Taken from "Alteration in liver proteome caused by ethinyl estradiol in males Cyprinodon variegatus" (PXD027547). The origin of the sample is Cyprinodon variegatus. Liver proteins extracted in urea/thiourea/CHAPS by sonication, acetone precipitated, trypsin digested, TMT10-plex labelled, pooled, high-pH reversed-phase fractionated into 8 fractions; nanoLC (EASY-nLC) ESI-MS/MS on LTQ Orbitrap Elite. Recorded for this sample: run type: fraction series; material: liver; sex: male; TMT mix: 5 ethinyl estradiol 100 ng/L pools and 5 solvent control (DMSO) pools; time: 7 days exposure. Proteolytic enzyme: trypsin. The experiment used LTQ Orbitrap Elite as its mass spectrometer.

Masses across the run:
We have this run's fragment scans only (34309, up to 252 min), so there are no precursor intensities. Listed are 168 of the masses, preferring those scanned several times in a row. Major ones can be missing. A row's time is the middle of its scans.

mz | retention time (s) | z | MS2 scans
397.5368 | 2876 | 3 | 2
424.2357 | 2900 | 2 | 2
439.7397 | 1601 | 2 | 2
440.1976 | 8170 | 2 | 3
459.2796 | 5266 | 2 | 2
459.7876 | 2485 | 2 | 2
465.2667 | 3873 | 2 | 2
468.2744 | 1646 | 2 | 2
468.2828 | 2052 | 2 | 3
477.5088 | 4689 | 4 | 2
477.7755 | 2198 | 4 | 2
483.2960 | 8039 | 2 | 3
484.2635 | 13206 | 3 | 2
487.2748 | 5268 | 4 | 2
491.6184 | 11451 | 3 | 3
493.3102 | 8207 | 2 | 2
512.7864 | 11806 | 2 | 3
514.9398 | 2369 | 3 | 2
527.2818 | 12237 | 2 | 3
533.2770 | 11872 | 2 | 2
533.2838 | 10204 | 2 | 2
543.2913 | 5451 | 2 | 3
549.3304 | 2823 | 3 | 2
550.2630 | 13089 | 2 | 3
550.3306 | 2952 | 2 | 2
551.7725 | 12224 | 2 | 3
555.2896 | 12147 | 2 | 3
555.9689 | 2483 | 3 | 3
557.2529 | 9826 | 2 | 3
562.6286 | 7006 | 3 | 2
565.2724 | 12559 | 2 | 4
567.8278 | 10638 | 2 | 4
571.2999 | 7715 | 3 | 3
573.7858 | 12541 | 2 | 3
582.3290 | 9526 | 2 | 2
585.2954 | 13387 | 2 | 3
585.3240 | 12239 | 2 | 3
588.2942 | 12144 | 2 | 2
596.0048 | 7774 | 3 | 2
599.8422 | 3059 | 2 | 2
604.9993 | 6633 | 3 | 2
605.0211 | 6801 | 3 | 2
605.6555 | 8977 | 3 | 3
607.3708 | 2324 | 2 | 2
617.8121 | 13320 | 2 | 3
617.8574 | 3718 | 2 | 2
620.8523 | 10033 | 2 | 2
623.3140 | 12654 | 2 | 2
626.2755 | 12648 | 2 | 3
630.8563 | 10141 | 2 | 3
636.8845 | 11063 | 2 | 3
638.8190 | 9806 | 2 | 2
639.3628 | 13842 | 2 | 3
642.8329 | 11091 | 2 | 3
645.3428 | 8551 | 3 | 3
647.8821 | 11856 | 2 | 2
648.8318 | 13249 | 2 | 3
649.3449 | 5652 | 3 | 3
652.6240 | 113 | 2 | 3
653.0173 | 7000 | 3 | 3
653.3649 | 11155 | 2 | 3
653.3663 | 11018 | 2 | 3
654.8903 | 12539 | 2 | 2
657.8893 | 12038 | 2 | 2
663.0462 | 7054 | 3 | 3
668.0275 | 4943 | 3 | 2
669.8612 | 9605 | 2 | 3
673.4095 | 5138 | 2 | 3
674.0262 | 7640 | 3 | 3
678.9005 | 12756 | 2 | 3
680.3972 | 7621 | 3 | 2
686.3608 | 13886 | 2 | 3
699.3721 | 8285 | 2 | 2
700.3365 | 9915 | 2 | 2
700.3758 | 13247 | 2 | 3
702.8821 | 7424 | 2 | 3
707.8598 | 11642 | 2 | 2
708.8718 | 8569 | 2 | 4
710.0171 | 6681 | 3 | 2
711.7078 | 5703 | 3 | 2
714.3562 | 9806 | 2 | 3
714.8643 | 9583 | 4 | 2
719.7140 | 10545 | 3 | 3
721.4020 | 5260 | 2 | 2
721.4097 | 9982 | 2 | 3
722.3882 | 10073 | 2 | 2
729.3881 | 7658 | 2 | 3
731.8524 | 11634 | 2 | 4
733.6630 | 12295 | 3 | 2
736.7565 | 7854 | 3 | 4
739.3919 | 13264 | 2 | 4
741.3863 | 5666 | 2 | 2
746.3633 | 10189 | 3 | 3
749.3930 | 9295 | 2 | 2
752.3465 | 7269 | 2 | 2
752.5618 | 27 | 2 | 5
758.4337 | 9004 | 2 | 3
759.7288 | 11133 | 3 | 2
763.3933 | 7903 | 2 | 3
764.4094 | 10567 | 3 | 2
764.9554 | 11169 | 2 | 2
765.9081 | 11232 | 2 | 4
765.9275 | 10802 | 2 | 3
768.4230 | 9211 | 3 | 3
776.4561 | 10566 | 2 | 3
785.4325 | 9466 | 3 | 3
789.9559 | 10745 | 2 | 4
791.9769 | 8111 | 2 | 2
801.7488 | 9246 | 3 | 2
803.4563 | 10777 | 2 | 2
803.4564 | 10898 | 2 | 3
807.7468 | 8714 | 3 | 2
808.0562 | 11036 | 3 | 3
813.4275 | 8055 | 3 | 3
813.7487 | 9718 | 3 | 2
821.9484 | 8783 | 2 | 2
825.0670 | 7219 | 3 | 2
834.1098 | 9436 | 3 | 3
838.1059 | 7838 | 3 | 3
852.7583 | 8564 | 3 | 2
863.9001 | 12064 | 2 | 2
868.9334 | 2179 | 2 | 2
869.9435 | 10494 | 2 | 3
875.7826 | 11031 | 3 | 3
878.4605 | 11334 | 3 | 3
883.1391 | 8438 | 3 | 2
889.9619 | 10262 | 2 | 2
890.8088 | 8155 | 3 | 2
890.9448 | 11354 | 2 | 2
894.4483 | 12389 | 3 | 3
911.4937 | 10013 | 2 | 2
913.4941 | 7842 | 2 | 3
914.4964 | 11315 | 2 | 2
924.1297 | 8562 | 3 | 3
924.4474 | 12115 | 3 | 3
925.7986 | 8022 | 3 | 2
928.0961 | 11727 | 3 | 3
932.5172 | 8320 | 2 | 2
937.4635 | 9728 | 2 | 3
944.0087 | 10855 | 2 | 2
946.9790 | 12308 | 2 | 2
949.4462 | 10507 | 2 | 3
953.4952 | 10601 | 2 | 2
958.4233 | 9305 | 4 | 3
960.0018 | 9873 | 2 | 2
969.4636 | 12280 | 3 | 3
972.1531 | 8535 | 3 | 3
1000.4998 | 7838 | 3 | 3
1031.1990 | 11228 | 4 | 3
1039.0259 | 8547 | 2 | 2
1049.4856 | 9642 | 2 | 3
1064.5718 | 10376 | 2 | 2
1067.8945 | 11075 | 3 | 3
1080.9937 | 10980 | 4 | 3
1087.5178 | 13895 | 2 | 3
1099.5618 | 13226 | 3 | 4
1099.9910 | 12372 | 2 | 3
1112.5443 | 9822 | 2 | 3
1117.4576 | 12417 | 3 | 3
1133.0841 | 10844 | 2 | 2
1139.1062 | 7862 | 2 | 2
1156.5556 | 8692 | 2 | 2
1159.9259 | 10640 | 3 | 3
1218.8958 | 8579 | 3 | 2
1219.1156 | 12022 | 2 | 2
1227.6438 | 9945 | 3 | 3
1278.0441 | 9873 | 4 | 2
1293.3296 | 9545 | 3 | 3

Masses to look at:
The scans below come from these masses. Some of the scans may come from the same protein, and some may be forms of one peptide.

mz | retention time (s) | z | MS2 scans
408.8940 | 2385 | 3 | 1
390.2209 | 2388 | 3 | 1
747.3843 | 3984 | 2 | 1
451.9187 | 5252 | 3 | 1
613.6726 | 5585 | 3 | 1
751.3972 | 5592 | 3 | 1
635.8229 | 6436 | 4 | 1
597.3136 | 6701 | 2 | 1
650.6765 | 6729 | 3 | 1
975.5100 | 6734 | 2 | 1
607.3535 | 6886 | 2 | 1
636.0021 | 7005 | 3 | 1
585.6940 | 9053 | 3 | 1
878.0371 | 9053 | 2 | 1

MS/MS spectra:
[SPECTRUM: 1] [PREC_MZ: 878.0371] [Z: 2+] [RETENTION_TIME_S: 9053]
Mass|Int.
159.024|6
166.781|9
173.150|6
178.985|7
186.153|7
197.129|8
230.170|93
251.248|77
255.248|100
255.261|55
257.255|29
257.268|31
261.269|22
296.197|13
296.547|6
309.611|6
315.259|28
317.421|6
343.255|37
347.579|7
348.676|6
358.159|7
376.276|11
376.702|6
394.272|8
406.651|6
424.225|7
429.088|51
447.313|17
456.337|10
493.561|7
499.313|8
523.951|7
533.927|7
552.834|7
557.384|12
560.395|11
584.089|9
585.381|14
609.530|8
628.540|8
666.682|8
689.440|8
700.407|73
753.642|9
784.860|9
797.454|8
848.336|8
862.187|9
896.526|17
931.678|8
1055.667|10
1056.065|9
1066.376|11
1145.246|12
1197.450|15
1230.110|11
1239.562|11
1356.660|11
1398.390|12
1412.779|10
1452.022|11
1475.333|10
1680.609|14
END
Peptide call: [TMT6plex]-LLEDPVVAEIAK[TMT6plex] - 0.99
Protein: alcohol dehydrogenase (NADP(+)) (A0A3Q2DG47)
Peak identities: 376.276 y1+; 447.313 y2+; 560.395 y3+; 689.440 y4+; 1055.667 y8+; 343.255 b1+; 456.337 b2+; 585.381 b3+; 700.407 b4+; 797.454 b5+; 896.526 b6+; 315.259 a1+; 557.384 a3+; 296.197 PVV internal; 358.159 LED internal; 230.170 tag ion

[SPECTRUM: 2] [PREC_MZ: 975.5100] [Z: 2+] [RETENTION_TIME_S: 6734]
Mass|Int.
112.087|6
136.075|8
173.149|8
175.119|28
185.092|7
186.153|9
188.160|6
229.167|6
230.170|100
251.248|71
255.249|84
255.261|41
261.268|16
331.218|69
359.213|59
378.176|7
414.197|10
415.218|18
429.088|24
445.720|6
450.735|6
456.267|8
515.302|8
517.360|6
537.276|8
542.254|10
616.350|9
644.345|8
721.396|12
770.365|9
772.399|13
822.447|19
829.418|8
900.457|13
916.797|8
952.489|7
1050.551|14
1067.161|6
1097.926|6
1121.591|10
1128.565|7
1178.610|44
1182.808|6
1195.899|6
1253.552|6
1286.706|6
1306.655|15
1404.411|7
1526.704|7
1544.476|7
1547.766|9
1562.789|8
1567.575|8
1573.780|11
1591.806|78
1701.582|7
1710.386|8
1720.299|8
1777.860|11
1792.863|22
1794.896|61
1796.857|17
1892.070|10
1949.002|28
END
Peptide call: [TMT6plex]-EPSTQGAVETAIAAGYR - 0.99
Protein: alcohol dehydrogenase (NADP(+)) (A0A3Q2DG47)
Peak identities: 175.119 y1+; 537.276 y5+; 721.396 y7+; 822.447 y8+; 1050.551 y10+; 1121.591 y11+; 1178.610 y12+; 1306.655 y13+; 1591.806 y16+; 359.213 b1+; 456.267 b2+; 644.345 b4+; 772.399 b5+; 829.418 b6+; 900.457 b7+; 1128.565 b9+; 378.176 y3-NH3+; 1573.780 y16-H2O+; 331.218 a1+; 515.302 a3+; 616.350 a4+; 414.197 PSTQ internal; 415.218 ETAI internal; 542.254 PSTQGA internal; 112.087 immonium R-NH3; 136.075 immonium Y; 230.170 tag ion

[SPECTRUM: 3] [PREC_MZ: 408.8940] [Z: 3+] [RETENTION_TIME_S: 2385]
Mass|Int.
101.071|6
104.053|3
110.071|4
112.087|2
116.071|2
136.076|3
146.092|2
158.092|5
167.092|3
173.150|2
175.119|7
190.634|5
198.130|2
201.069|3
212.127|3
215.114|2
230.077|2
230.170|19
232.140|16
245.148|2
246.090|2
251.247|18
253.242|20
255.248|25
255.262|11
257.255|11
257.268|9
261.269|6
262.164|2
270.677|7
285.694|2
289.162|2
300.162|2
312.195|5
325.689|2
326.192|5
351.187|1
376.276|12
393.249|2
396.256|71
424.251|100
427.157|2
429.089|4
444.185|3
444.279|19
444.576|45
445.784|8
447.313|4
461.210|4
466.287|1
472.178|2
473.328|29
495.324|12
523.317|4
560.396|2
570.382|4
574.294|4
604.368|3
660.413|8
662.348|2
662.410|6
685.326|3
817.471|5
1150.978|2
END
Peptide call: [TMT6plex]-H[Carbamidomethyl]VQLNDGR - 0.90
Protein: alcohol dehydrogenase (NADP(+)) (A0A3Q2DG47)
Peak identities: 175.119 y1+; 232.140 y2+; 461.210 y4+; 574.294 y5+; 424.251 b1+; 523.317 b2+; 262.164 b2++; 326.192 b3++; 158.092 y1-NH3+; 215.114 y2-NH3+; 444.185 y4-NH3+; 685.326 y6-NH3+; 396.256 a1+; 495.324 a2+; 230.077 ND internal; 101.071 immonium Q; 110.071 immonium H; 112.087 immonium R-NH3; 230.170 tag ion

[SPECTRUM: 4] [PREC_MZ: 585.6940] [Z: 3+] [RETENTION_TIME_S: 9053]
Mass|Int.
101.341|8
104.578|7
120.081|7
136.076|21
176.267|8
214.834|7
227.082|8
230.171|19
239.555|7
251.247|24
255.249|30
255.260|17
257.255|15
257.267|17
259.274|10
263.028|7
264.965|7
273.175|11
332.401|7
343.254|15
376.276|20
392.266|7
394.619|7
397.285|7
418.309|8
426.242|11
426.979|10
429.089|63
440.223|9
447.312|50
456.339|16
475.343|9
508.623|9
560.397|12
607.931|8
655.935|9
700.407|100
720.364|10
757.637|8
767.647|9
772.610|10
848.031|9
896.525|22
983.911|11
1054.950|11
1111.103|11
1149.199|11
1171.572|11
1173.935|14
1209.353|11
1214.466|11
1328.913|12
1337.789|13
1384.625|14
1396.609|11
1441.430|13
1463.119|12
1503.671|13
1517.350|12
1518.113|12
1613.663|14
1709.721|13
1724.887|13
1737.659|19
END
The same neutral mass as scan 1, at another charge and at about the same time. The peaks in common include that scan's b1+, b2+, b4+, b6+, y1+, y2+ and y3+.
Peptide call: [TMT6plex]-LLEDPVVAEIAK[TMT6plex] - 0.99
Protein: alcohol dehydrogenase (NADP(+)) (A0A3Q2DG47)
Peak identities: 376.276 y1+; 447.312 y2+; 560.397 y3+; 343.254 b1+; 456.339 b2+; 700.407 b4+; 896.525 b6+; 230.171 tag ion

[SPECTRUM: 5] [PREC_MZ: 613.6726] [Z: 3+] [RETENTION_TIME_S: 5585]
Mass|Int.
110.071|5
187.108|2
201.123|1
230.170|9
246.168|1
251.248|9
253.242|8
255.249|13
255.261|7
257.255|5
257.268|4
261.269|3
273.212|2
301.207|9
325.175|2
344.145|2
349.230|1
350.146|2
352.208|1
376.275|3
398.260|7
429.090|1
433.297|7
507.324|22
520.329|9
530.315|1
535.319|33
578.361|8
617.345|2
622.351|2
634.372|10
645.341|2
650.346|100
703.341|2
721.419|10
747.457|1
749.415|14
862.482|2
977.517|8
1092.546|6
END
Peptide call: [TMT6plex]-APHDVIDDINSGK[TMT6plex] - 0.99
Protein: Large ribosomal subunit protein uL11 (A0A3Q2EJW1)
Peak identities: 376.275 y1+; 433.297 y2+; 520.329 y3+; 634.372 y4+; 747.457 y5+; 301.207 b1+; 398.260 b2+; 535.319 b3+; 650.346 b4+; 749.415 b5+; 977.517 b7+; 1092.546 b8+; 617.345 y4-NH3+; 273.212 a1+; 507.324 a3+; 622.351 a4+; 721.419 a5+; 344.145 IDD internal; 350.146 PHD internal; 110.071 immonium H; 230.170 tag ion

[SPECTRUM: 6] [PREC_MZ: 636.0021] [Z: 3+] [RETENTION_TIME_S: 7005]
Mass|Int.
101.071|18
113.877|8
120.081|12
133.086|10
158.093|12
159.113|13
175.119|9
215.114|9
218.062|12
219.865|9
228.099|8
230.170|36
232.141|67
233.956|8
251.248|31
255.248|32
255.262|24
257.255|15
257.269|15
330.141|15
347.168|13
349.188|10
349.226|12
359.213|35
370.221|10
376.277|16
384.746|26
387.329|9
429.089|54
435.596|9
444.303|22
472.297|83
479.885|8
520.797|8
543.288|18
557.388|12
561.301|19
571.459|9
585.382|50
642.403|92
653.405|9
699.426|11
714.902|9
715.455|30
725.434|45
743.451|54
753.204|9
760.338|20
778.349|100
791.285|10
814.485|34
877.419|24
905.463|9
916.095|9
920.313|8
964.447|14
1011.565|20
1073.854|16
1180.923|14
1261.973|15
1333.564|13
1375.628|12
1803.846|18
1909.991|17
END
Peptide call: [TMT6plex]-EILGTAQSVGC[Carbamidomethyl]TIDGR - 0.99
Protein: Large ribosomal subunit protein uL11 (A0A3Q2EJW1)
Peak identities: 175.119 y1+; 232.141 y2+; 347.168 y3+; 561.301 y5+; 778.349 y7+; 877.419 y8+; 964.447 y9+; 359.213 b1+; 472.297 b2+; 585.382 b3+; 642.403 b4+; 743.451 b5+; 814.485 b6+; 158.093 y1-NH3+; 215.114 y2-NH3+; 330.141 y3-NH3+; 543.288 y5-H2O+; 760.338 y7-H2O+; 725.434 b5-H2O+; 1011.565 b8-H2O+; 444.303 a2+; 557.388 a3+; 715.455 a5+; 101.071 immonium Q; 230.170 tag ion

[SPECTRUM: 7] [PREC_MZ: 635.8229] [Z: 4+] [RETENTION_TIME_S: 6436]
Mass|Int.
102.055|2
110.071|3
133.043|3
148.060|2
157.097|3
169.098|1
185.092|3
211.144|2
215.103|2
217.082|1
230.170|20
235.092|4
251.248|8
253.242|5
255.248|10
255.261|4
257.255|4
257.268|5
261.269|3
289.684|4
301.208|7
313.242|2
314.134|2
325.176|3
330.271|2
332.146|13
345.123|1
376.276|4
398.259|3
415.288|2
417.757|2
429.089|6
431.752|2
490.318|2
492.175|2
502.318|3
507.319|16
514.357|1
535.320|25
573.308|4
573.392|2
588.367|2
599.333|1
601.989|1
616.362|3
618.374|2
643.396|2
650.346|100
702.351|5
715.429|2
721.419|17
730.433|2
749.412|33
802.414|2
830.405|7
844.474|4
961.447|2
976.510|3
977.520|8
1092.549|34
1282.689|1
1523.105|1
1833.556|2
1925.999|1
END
Relative to scan 5, this peptide measures about 701.27 Da heavier. Recurring here: scan 5's b1+, b2+, b3+, b4+, b5+, b7+ and b8+.
Peptide call: [TMT6plex]-APHDVIDDINSGK[TMT6plex]VEC[Carbamidomethyl]PSE - 0.99
Protein: Large ribosomal subunit protein uL11 (A0A3Q2EJW1)
Peak identities: 148.060 y1+; 235.092 y2+; 332.146 y3+; 492.175 y4+; 301.208 b1+; 398.259 b2+; 535.320 b3+; 650.346 b4+; 749.412 b5+; 431.752 b6++; 977.520 b7+; 1092.549 b8+; 217.082 y2-H2O+; 314.134 y3-H2O+; 507.319 a3+; 721.419 a5+; 157.097 PS-CO internal; 185.092 PS internal; 215.103 DV internal; 345.123 C[Carbamidomethyl]PS internal; 415.288 GK[TMT6plex] internal; 502.318 SGK[TMT6plex] internal; 514.357 GK[TMT6plex]V internal; 616.362 NSGK[TMT6plex] internal; 643.396 GK[TMT6plex]VE internal; 102.055 immonium E; 110.071 immonium H; 133.043 immonium C(cam); 230.170 tag ion

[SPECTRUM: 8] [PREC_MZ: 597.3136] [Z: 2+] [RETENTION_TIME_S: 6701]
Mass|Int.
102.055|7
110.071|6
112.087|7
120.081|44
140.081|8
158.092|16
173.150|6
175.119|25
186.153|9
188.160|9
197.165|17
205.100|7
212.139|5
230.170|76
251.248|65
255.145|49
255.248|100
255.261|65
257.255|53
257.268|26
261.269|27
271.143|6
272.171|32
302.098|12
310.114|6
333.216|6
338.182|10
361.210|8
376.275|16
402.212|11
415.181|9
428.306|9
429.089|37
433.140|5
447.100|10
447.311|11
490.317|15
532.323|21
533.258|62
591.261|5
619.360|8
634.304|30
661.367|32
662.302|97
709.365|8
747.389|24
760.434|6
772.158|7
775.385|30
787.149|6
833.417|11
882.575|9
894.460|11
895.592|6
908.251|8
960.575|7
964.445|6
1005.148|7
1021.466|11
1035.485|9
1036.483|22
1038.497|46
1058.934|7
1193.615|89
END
Peptide call: [TMT6plex]-MGDELFPR - 0.99
Protein: alcohol dehydrogenase (NADP(+)) (A0A3Q2DG47)
Peak identities: 175.119 y1+; 272.171 y2+; 532.323 y4+; 661.367 y5+; 833.417 y7+; 361.210 b1+; 533.258 b3+; 662.302 b4+; 775.385 b5+; 158.092 y1-NH3+; 255.145 y2-NH3+; 402.212 y3-NH3+; 333.216 a1+; 634.304 a4+; 747.389 a5+; 1193.615 p+; 302.098 GDE internal; 415.181 GDEL internal; 102.055 immonium E; 112.087 immonium R-NH3; 120.081 immonium F; 230.170 tag ion

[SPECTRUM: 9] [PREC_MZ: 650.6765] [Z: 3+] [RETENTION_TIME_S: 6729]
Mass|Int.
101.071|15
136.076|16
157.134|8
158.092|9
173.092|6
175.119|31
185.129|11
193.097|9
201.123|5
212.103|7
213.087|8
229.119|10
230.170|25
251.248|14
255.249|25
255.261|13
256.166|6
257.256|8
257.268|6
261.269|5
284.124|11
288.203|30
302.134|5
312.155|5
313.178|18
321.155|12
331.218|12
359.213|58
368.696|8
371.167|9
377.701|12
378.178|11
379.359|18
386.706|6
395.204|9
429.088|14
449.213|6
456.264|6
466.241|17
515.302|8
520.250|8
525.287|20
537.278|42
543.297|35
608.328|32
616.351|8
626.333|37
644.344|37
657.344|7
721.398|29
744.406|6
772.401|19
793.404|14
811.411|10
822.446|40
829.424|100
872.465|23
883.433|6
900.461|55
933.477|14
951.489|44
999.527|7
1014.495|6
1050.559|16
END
Same neutral mass as scan 2, in a different charge state and at about the same time. The peaks in common include that scan's b5+, b6+, b7+, y1+, y5+, y7+, y8+ and y10+.
Peptide call: [TMT6plex]-EPSTQGAVETAIAAGYR - 0.99
Protein: alcohol dehydrogenase (NADP(+)) (A0A3Q2DG47)
Peak identities: 175.119 y1+; 395.204 y3+; 466.241 y4+; 537.278 y5+; 721.398 y7+; 822.446 y8+; 951.489 y9+; 1050.559 y10+; 359.213 b1+; 456.264 b2+; 543.297 b3+; 644.344 b4+; 772.401 b5+; 829.424 b6+; 900.461 b7+; 999.527 b8+; 158.092 y1-NH3+; 321.155 y2-NH3+; 378.178 y3-NH3+; 449.213 y4-NH3+; 520.250 y5-NH3+; 933.477 y9-H2O+; 525.287 b3-H2O+; 626.333 b4-H2O+; 811.411 b6-H2O+; 883.433 b7-NH3+; 331.218 a1+; 515.302 a3+; 616.351 a4+; 744.406 a5+; 872.465 a7+; 157.134 AI-CO internal; 173.092 TA internal; 185.129 AI internal; 201.123 VE-CO internal; 229.119 VE internal; 256.166 AIA internal; 284.124 ETA-H2O internal; 302.134 ETA internal; 101.071 immonium Q; 136.076 immonium Y; 230.170 tag ion

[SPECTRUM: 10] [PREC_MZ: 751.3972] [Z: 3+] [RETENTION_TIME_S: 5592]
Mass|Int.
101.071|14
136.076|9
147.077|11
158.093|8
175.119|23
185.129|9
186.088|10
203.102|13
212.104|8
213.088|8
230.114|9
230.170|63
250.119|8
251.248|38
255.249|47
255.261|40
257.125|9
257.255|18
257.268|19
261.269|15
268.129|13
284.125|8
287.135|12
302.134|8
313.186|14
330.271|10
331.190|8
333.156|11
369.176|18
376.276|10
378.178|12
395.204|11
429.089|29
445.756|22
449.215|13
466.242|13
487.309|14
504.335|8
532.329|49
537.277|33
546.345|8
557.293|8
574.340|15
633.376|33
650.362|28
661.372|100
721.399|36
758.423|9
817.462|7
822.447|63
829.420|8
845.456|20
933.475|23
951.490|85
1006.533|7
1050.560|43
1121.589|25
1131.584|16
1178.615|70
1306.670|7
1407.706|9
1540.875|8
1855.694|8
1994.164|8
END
Against scan 9, the neutral mass is about 302.16 Da heavier. The peaks in common include that scan's y1+, y3+, y4+, y5+, y7+, y8+, y9+ and y10+. Shifted by that mass: scan 9's b1+ to 661.372 (b4+ here), b2+ to 758.423 (b5+ here), b3+ to 845.456 (b6+ here), b6+ to 1131.584 (b9+ here).
Peptide call: SSK[TMT6plex]EPSTQGAVETAIAAGYR - 0.99
Protein: alcohol dehydrogenase (NADP(+)) (A0A3Q2DG47)
Peak identities: 175.119 y1+; 395.204 y3+; 466.242 y4+; 537.277 y5+; 650.362 y6+; 721.399 y7+; 822.447 y8+; 951.490 y9+; 1050.560 y10+; 1121.589 y11+; 1178.615 y12+; 1306.670 y13+; 532.329 b3+; 661.372 b4+; 331.190 b4++; 758.423 b5+; 845.456 b6+; 1131.584 b9+; 158.093 y1-NH3+; 378.178 y3-NH3+; 449.215 y4-NH3+; 933.475 y9-H2O+; 557.293 b9-H2O++; 147.077 a2+; 504.335 a3+; 633.376 a4+; 817.462 a6+; 185.129 AI internal; 186.088 QG internal; 212.104 TQ-H2O internal; 230.114 TQ internal; 257.125 QGA internal; 284.125 ETA-H2O internal; 287.135 TQG internal; 302.134 ETA internal; 313.186 IAAG internal; 487.309 K[TMT6plex]E internal; 574.340 SK[TMT6plex]E internal; 101.071 immonium Q; 136.076 immonium Y; 230.170 tag ion

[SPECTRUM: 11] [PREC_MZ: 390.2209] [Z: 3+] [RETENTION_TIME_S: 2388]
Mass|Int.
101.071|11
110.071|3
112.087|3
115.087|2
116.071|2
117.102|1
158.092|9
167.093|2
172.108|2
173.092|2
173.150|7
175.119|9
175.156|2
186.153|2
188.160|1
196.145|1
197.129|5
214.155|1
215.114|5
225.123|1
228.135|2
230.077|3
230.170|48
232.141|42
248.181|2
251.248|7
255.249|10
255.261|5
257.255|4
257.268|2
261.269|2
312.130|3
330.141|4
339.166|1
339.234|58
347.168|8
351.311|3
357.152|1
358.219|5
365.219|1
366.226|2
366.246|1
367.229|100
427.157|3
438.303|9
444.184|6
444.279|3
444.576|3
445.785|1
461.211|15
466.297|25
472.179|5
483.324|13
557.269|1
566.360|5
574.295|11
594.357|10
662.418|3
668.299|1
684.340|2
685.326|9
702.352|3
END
Peptide call: [TMT6plex]-HVQLNDGR via the M+1 peak - 0.99
Protein: alcohol dehydrogenase (NADP(+)) (A0A3Q2DG47)
Peak identities: 175.119 y1+; 232.141 y2+; 347.168 y3+; 461.211 y4+; 574.295 y5+; 702.352 y6+; 367.229 b1+; 466.297 b2+; 594.357 b3+; 158.092 y1-NH3+; 215.114 y2-NH3+; 330.141 y3-NH3+; 444.184 y4-NH3+; 557.269 y5-NH3+; 684.340 y6-H2O+; 685.326 y6-NH3+; 339.234 a1+; 438.303 a2+; 566.360 a3+; 228.135 VQ internal; 230.077 ND internal; 101.071 immonium Q; 110.071 immonium H; 112.087 immonium R-NH3; 230.170 tag ion

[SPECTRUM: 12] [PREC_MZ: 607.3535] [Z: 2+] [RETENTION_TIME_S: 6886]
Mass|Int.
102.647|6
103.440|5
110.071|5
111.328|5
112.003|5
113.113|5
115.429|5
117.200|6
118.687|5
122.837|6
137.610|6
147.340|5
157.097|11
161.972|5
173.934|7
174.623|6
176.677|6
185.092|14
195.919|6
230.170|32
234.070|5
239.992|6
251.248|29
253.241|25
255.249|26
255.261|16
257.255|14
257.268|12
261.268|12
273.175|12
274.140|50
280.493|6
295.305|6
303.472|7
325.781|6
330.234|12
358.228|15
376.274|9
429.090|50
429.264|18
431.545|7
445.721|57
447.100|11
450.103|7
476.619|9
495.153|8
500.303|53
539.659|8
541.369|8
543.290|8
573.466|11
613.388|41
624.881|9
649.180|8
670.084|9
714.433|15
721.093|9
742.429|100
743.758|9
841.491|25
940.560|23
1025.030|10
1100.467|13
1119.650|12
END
Peptide call: [TMT6plex]-QAAIEVVPSA - 0.99
Protein: Large ribosomal subunit protein uL11 (A0A3Q2EJW1)
Peak identities: 274.140 y3+; 358.228 b1+; 429.264 b2+; 500.303 b3+; 613.388 b4+; 742.429 b5+; 841.491 b6+; 940.560 b7+; 330.234 a1+; 714.433 a5+; 230.170 tag ion

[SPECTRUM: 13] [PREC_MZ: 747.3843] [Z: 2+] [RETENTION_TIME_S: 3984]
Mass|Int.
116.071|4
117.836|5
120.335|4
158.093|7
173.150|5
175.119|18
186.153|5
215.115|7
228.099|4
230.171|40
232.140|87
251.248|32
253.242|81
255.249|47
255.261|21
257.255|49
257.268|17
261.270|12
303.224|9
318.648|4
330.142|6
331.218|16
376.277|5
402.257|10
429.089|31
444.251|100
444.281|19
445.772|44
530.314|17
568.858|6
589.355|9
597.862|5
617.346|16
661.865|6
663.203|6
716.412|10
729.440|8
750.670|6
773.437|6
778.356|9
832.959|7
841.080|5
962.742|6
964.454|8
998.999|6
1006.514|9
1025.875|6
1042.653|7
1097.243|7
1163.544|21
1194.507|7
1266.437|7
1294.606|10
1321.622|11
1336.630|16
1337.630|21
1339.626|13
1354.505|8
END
Against scan 6, this peptide measures about 412.23 Da lighter. The peaks in common include that scan's y1+, y2+, y7+ and y9+. Shifted by that mass: scan 6's b5+ to 331.218 (b1+ here), b6+ to 402.257 (b2+ here).
Peptide call: [TMT6plex]-TAQSVGC[Carbamidomethyl]TIDGR - 0.99
Protein: Large ribosomal subunit protein uL11 (A0A3Q2EJW1)
Peak identities: 175.119 y1+; 232.140 y2+; 778.356 y7+; 964.454 y9+; 1163.544 y11+; 331.218 b1+; 402.257 b2+; 530.314 b3+; 617.346 b4+; 716.412 b5+; 773.437 b6+; 158.093 y1-NH3+; 215.115 y2-NH3+; 330.142 y3-NH3+; 303.224 a1+; 589.355 a4+; 230.171 tag ion

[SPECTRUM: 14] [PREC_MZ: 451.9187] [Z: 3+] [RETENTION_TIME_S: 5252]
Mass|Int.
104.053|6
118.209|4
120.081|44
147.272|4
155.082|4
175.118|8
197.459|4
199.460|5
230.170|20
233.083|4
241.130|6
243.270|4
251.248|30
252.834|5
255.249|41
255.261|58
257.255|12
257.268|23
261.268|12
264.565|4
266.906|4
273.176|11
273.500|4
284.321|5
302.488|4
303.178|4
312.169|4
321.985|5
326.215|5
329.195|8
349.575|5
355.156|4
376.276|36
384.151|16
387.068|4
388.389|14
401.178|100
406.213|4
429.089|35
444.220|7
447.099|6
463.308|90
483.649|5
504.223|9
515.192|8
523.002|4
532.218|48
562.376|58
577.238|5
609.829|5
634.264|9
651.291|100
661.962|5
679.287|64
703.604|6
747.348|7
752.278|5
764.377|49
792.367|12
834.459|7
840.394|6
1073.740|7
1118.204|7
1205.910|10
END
Peptide call: REDMFIVSK[TMT6plex] - 0.99
Protein: alcohol dehydrogenase (NADP(+)) (A0A3Q2DG47)
Peak identities: 376.276 y1+; 463.308 y2+; 562.376 y3+; 401.178 b3+; 532.218 b4+; 679.287 b5+; 792.367 b6+; 273.176 y3-NH3++; 384.151 b3-NH3+; 515.192 b4-NH3+; 504.223 a4+; 651.291 a5+; 764.377 a6+; 104.053 immonium M; 120.081 immonium F; 230.170 tag ion

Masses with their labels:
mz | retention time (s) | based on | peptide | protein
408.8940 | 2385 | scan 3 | [TMT6plex]-H[Carbamidomethyl]VQLNDGR | alcohol dehydrogenase (NADP(+)) (A0A3Q2DG47)
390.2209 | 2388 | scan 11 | [TMT6plex]-HVQLNDGR via the M+1 peak | alcohol dehydrogenase (NADP(+)) (A0A3Q2DG47)
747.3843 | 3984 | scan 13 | [TMT6plex]-TAQSVGC[Carbamidomethyl]TIDGR | Large ribosomal subunit protein uL11 (A0A3Q2EJW1)
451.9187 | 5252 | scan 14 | REDMFIVSK[TMT6plex] | alcohol dehydrogenase (NADP(+)) (A0A3Q2DG47)
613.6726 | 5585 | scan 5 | [TMT6plex]-APHDVIDDINSGK[TMT6plex] | Large ribosomal subunit protein uL11 (A0A3Q2EJW1)
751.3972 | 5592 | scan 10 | SSK[TMT6plex]EPSTQGAVETAIAAGYR | alcohol dehydrogenase (NADP(+)) (A0A3Q2DG47)
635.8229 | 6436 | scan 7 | [TMT6plex]-APHDVIDDINSGK[TMT6plex]VEC[Carbamidomethyl]PSE | Large ribosomal subunit protein uL11 (A0A3Q2EJW1)
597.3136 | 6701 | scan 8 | [TMT6plex]-MGDELFPR | alcohol dehydrogenase (NADP(+)) (A0A3Q2DG47)
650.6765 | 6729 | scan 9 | [TMT6plex]-EPSTQGAVETAIAAGYR | alcohol dehydrogenase (NADP(+)) (A0A3Q2DG47)
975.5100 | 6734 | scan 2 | [TMT6plex]-EPSTQGAVETAIAAGYR | alcohol dehydrogenase (NADP(+)) (A0A3Q2DG47)
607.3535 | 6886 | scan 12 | [TMT6plex]-QAAIEVVPSA | Large ribosomal subunit protein uL11 (A0A3Q2EJW1)
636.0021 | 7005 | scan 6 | [TMT6plex]-EILGTAQSVGC[Carbamidomethyl]TIDGR | Large ribosomal subunit protein uL11 (A0A3Q2EJW1)
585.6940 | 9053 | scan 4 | [TMT6plex]-LLEDPVVAEIAK[TMT6plex] | alcohol dehydrogenase (NADP(+)) (A0A3Q2DG47)
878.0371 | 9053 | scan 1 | [TMT6plex]-LLEDPVVAEIAK[TMT6plex] | alcohol dehydrogenase (NADP(+)) (A0A3Q2DG47)

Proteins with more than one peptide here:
- Scans 1, 2, 3, 4, 8, 9, 10, 11 and 14: 6 peptides of alcohol dehydrogenase (NADP(+)) (A0A3Q2DG47). These scans cover residues 9-16, 28-47, 76-84, 125-132 and 236-247 of its 321 residues.
- Scans 5, 6, 7, 12 and 13: 5 peptides of Large ribosomal subunit protein uL11 (A0A3Q2EJW1). These scans cover residues 68-77 and 131-165 of its 165 residues.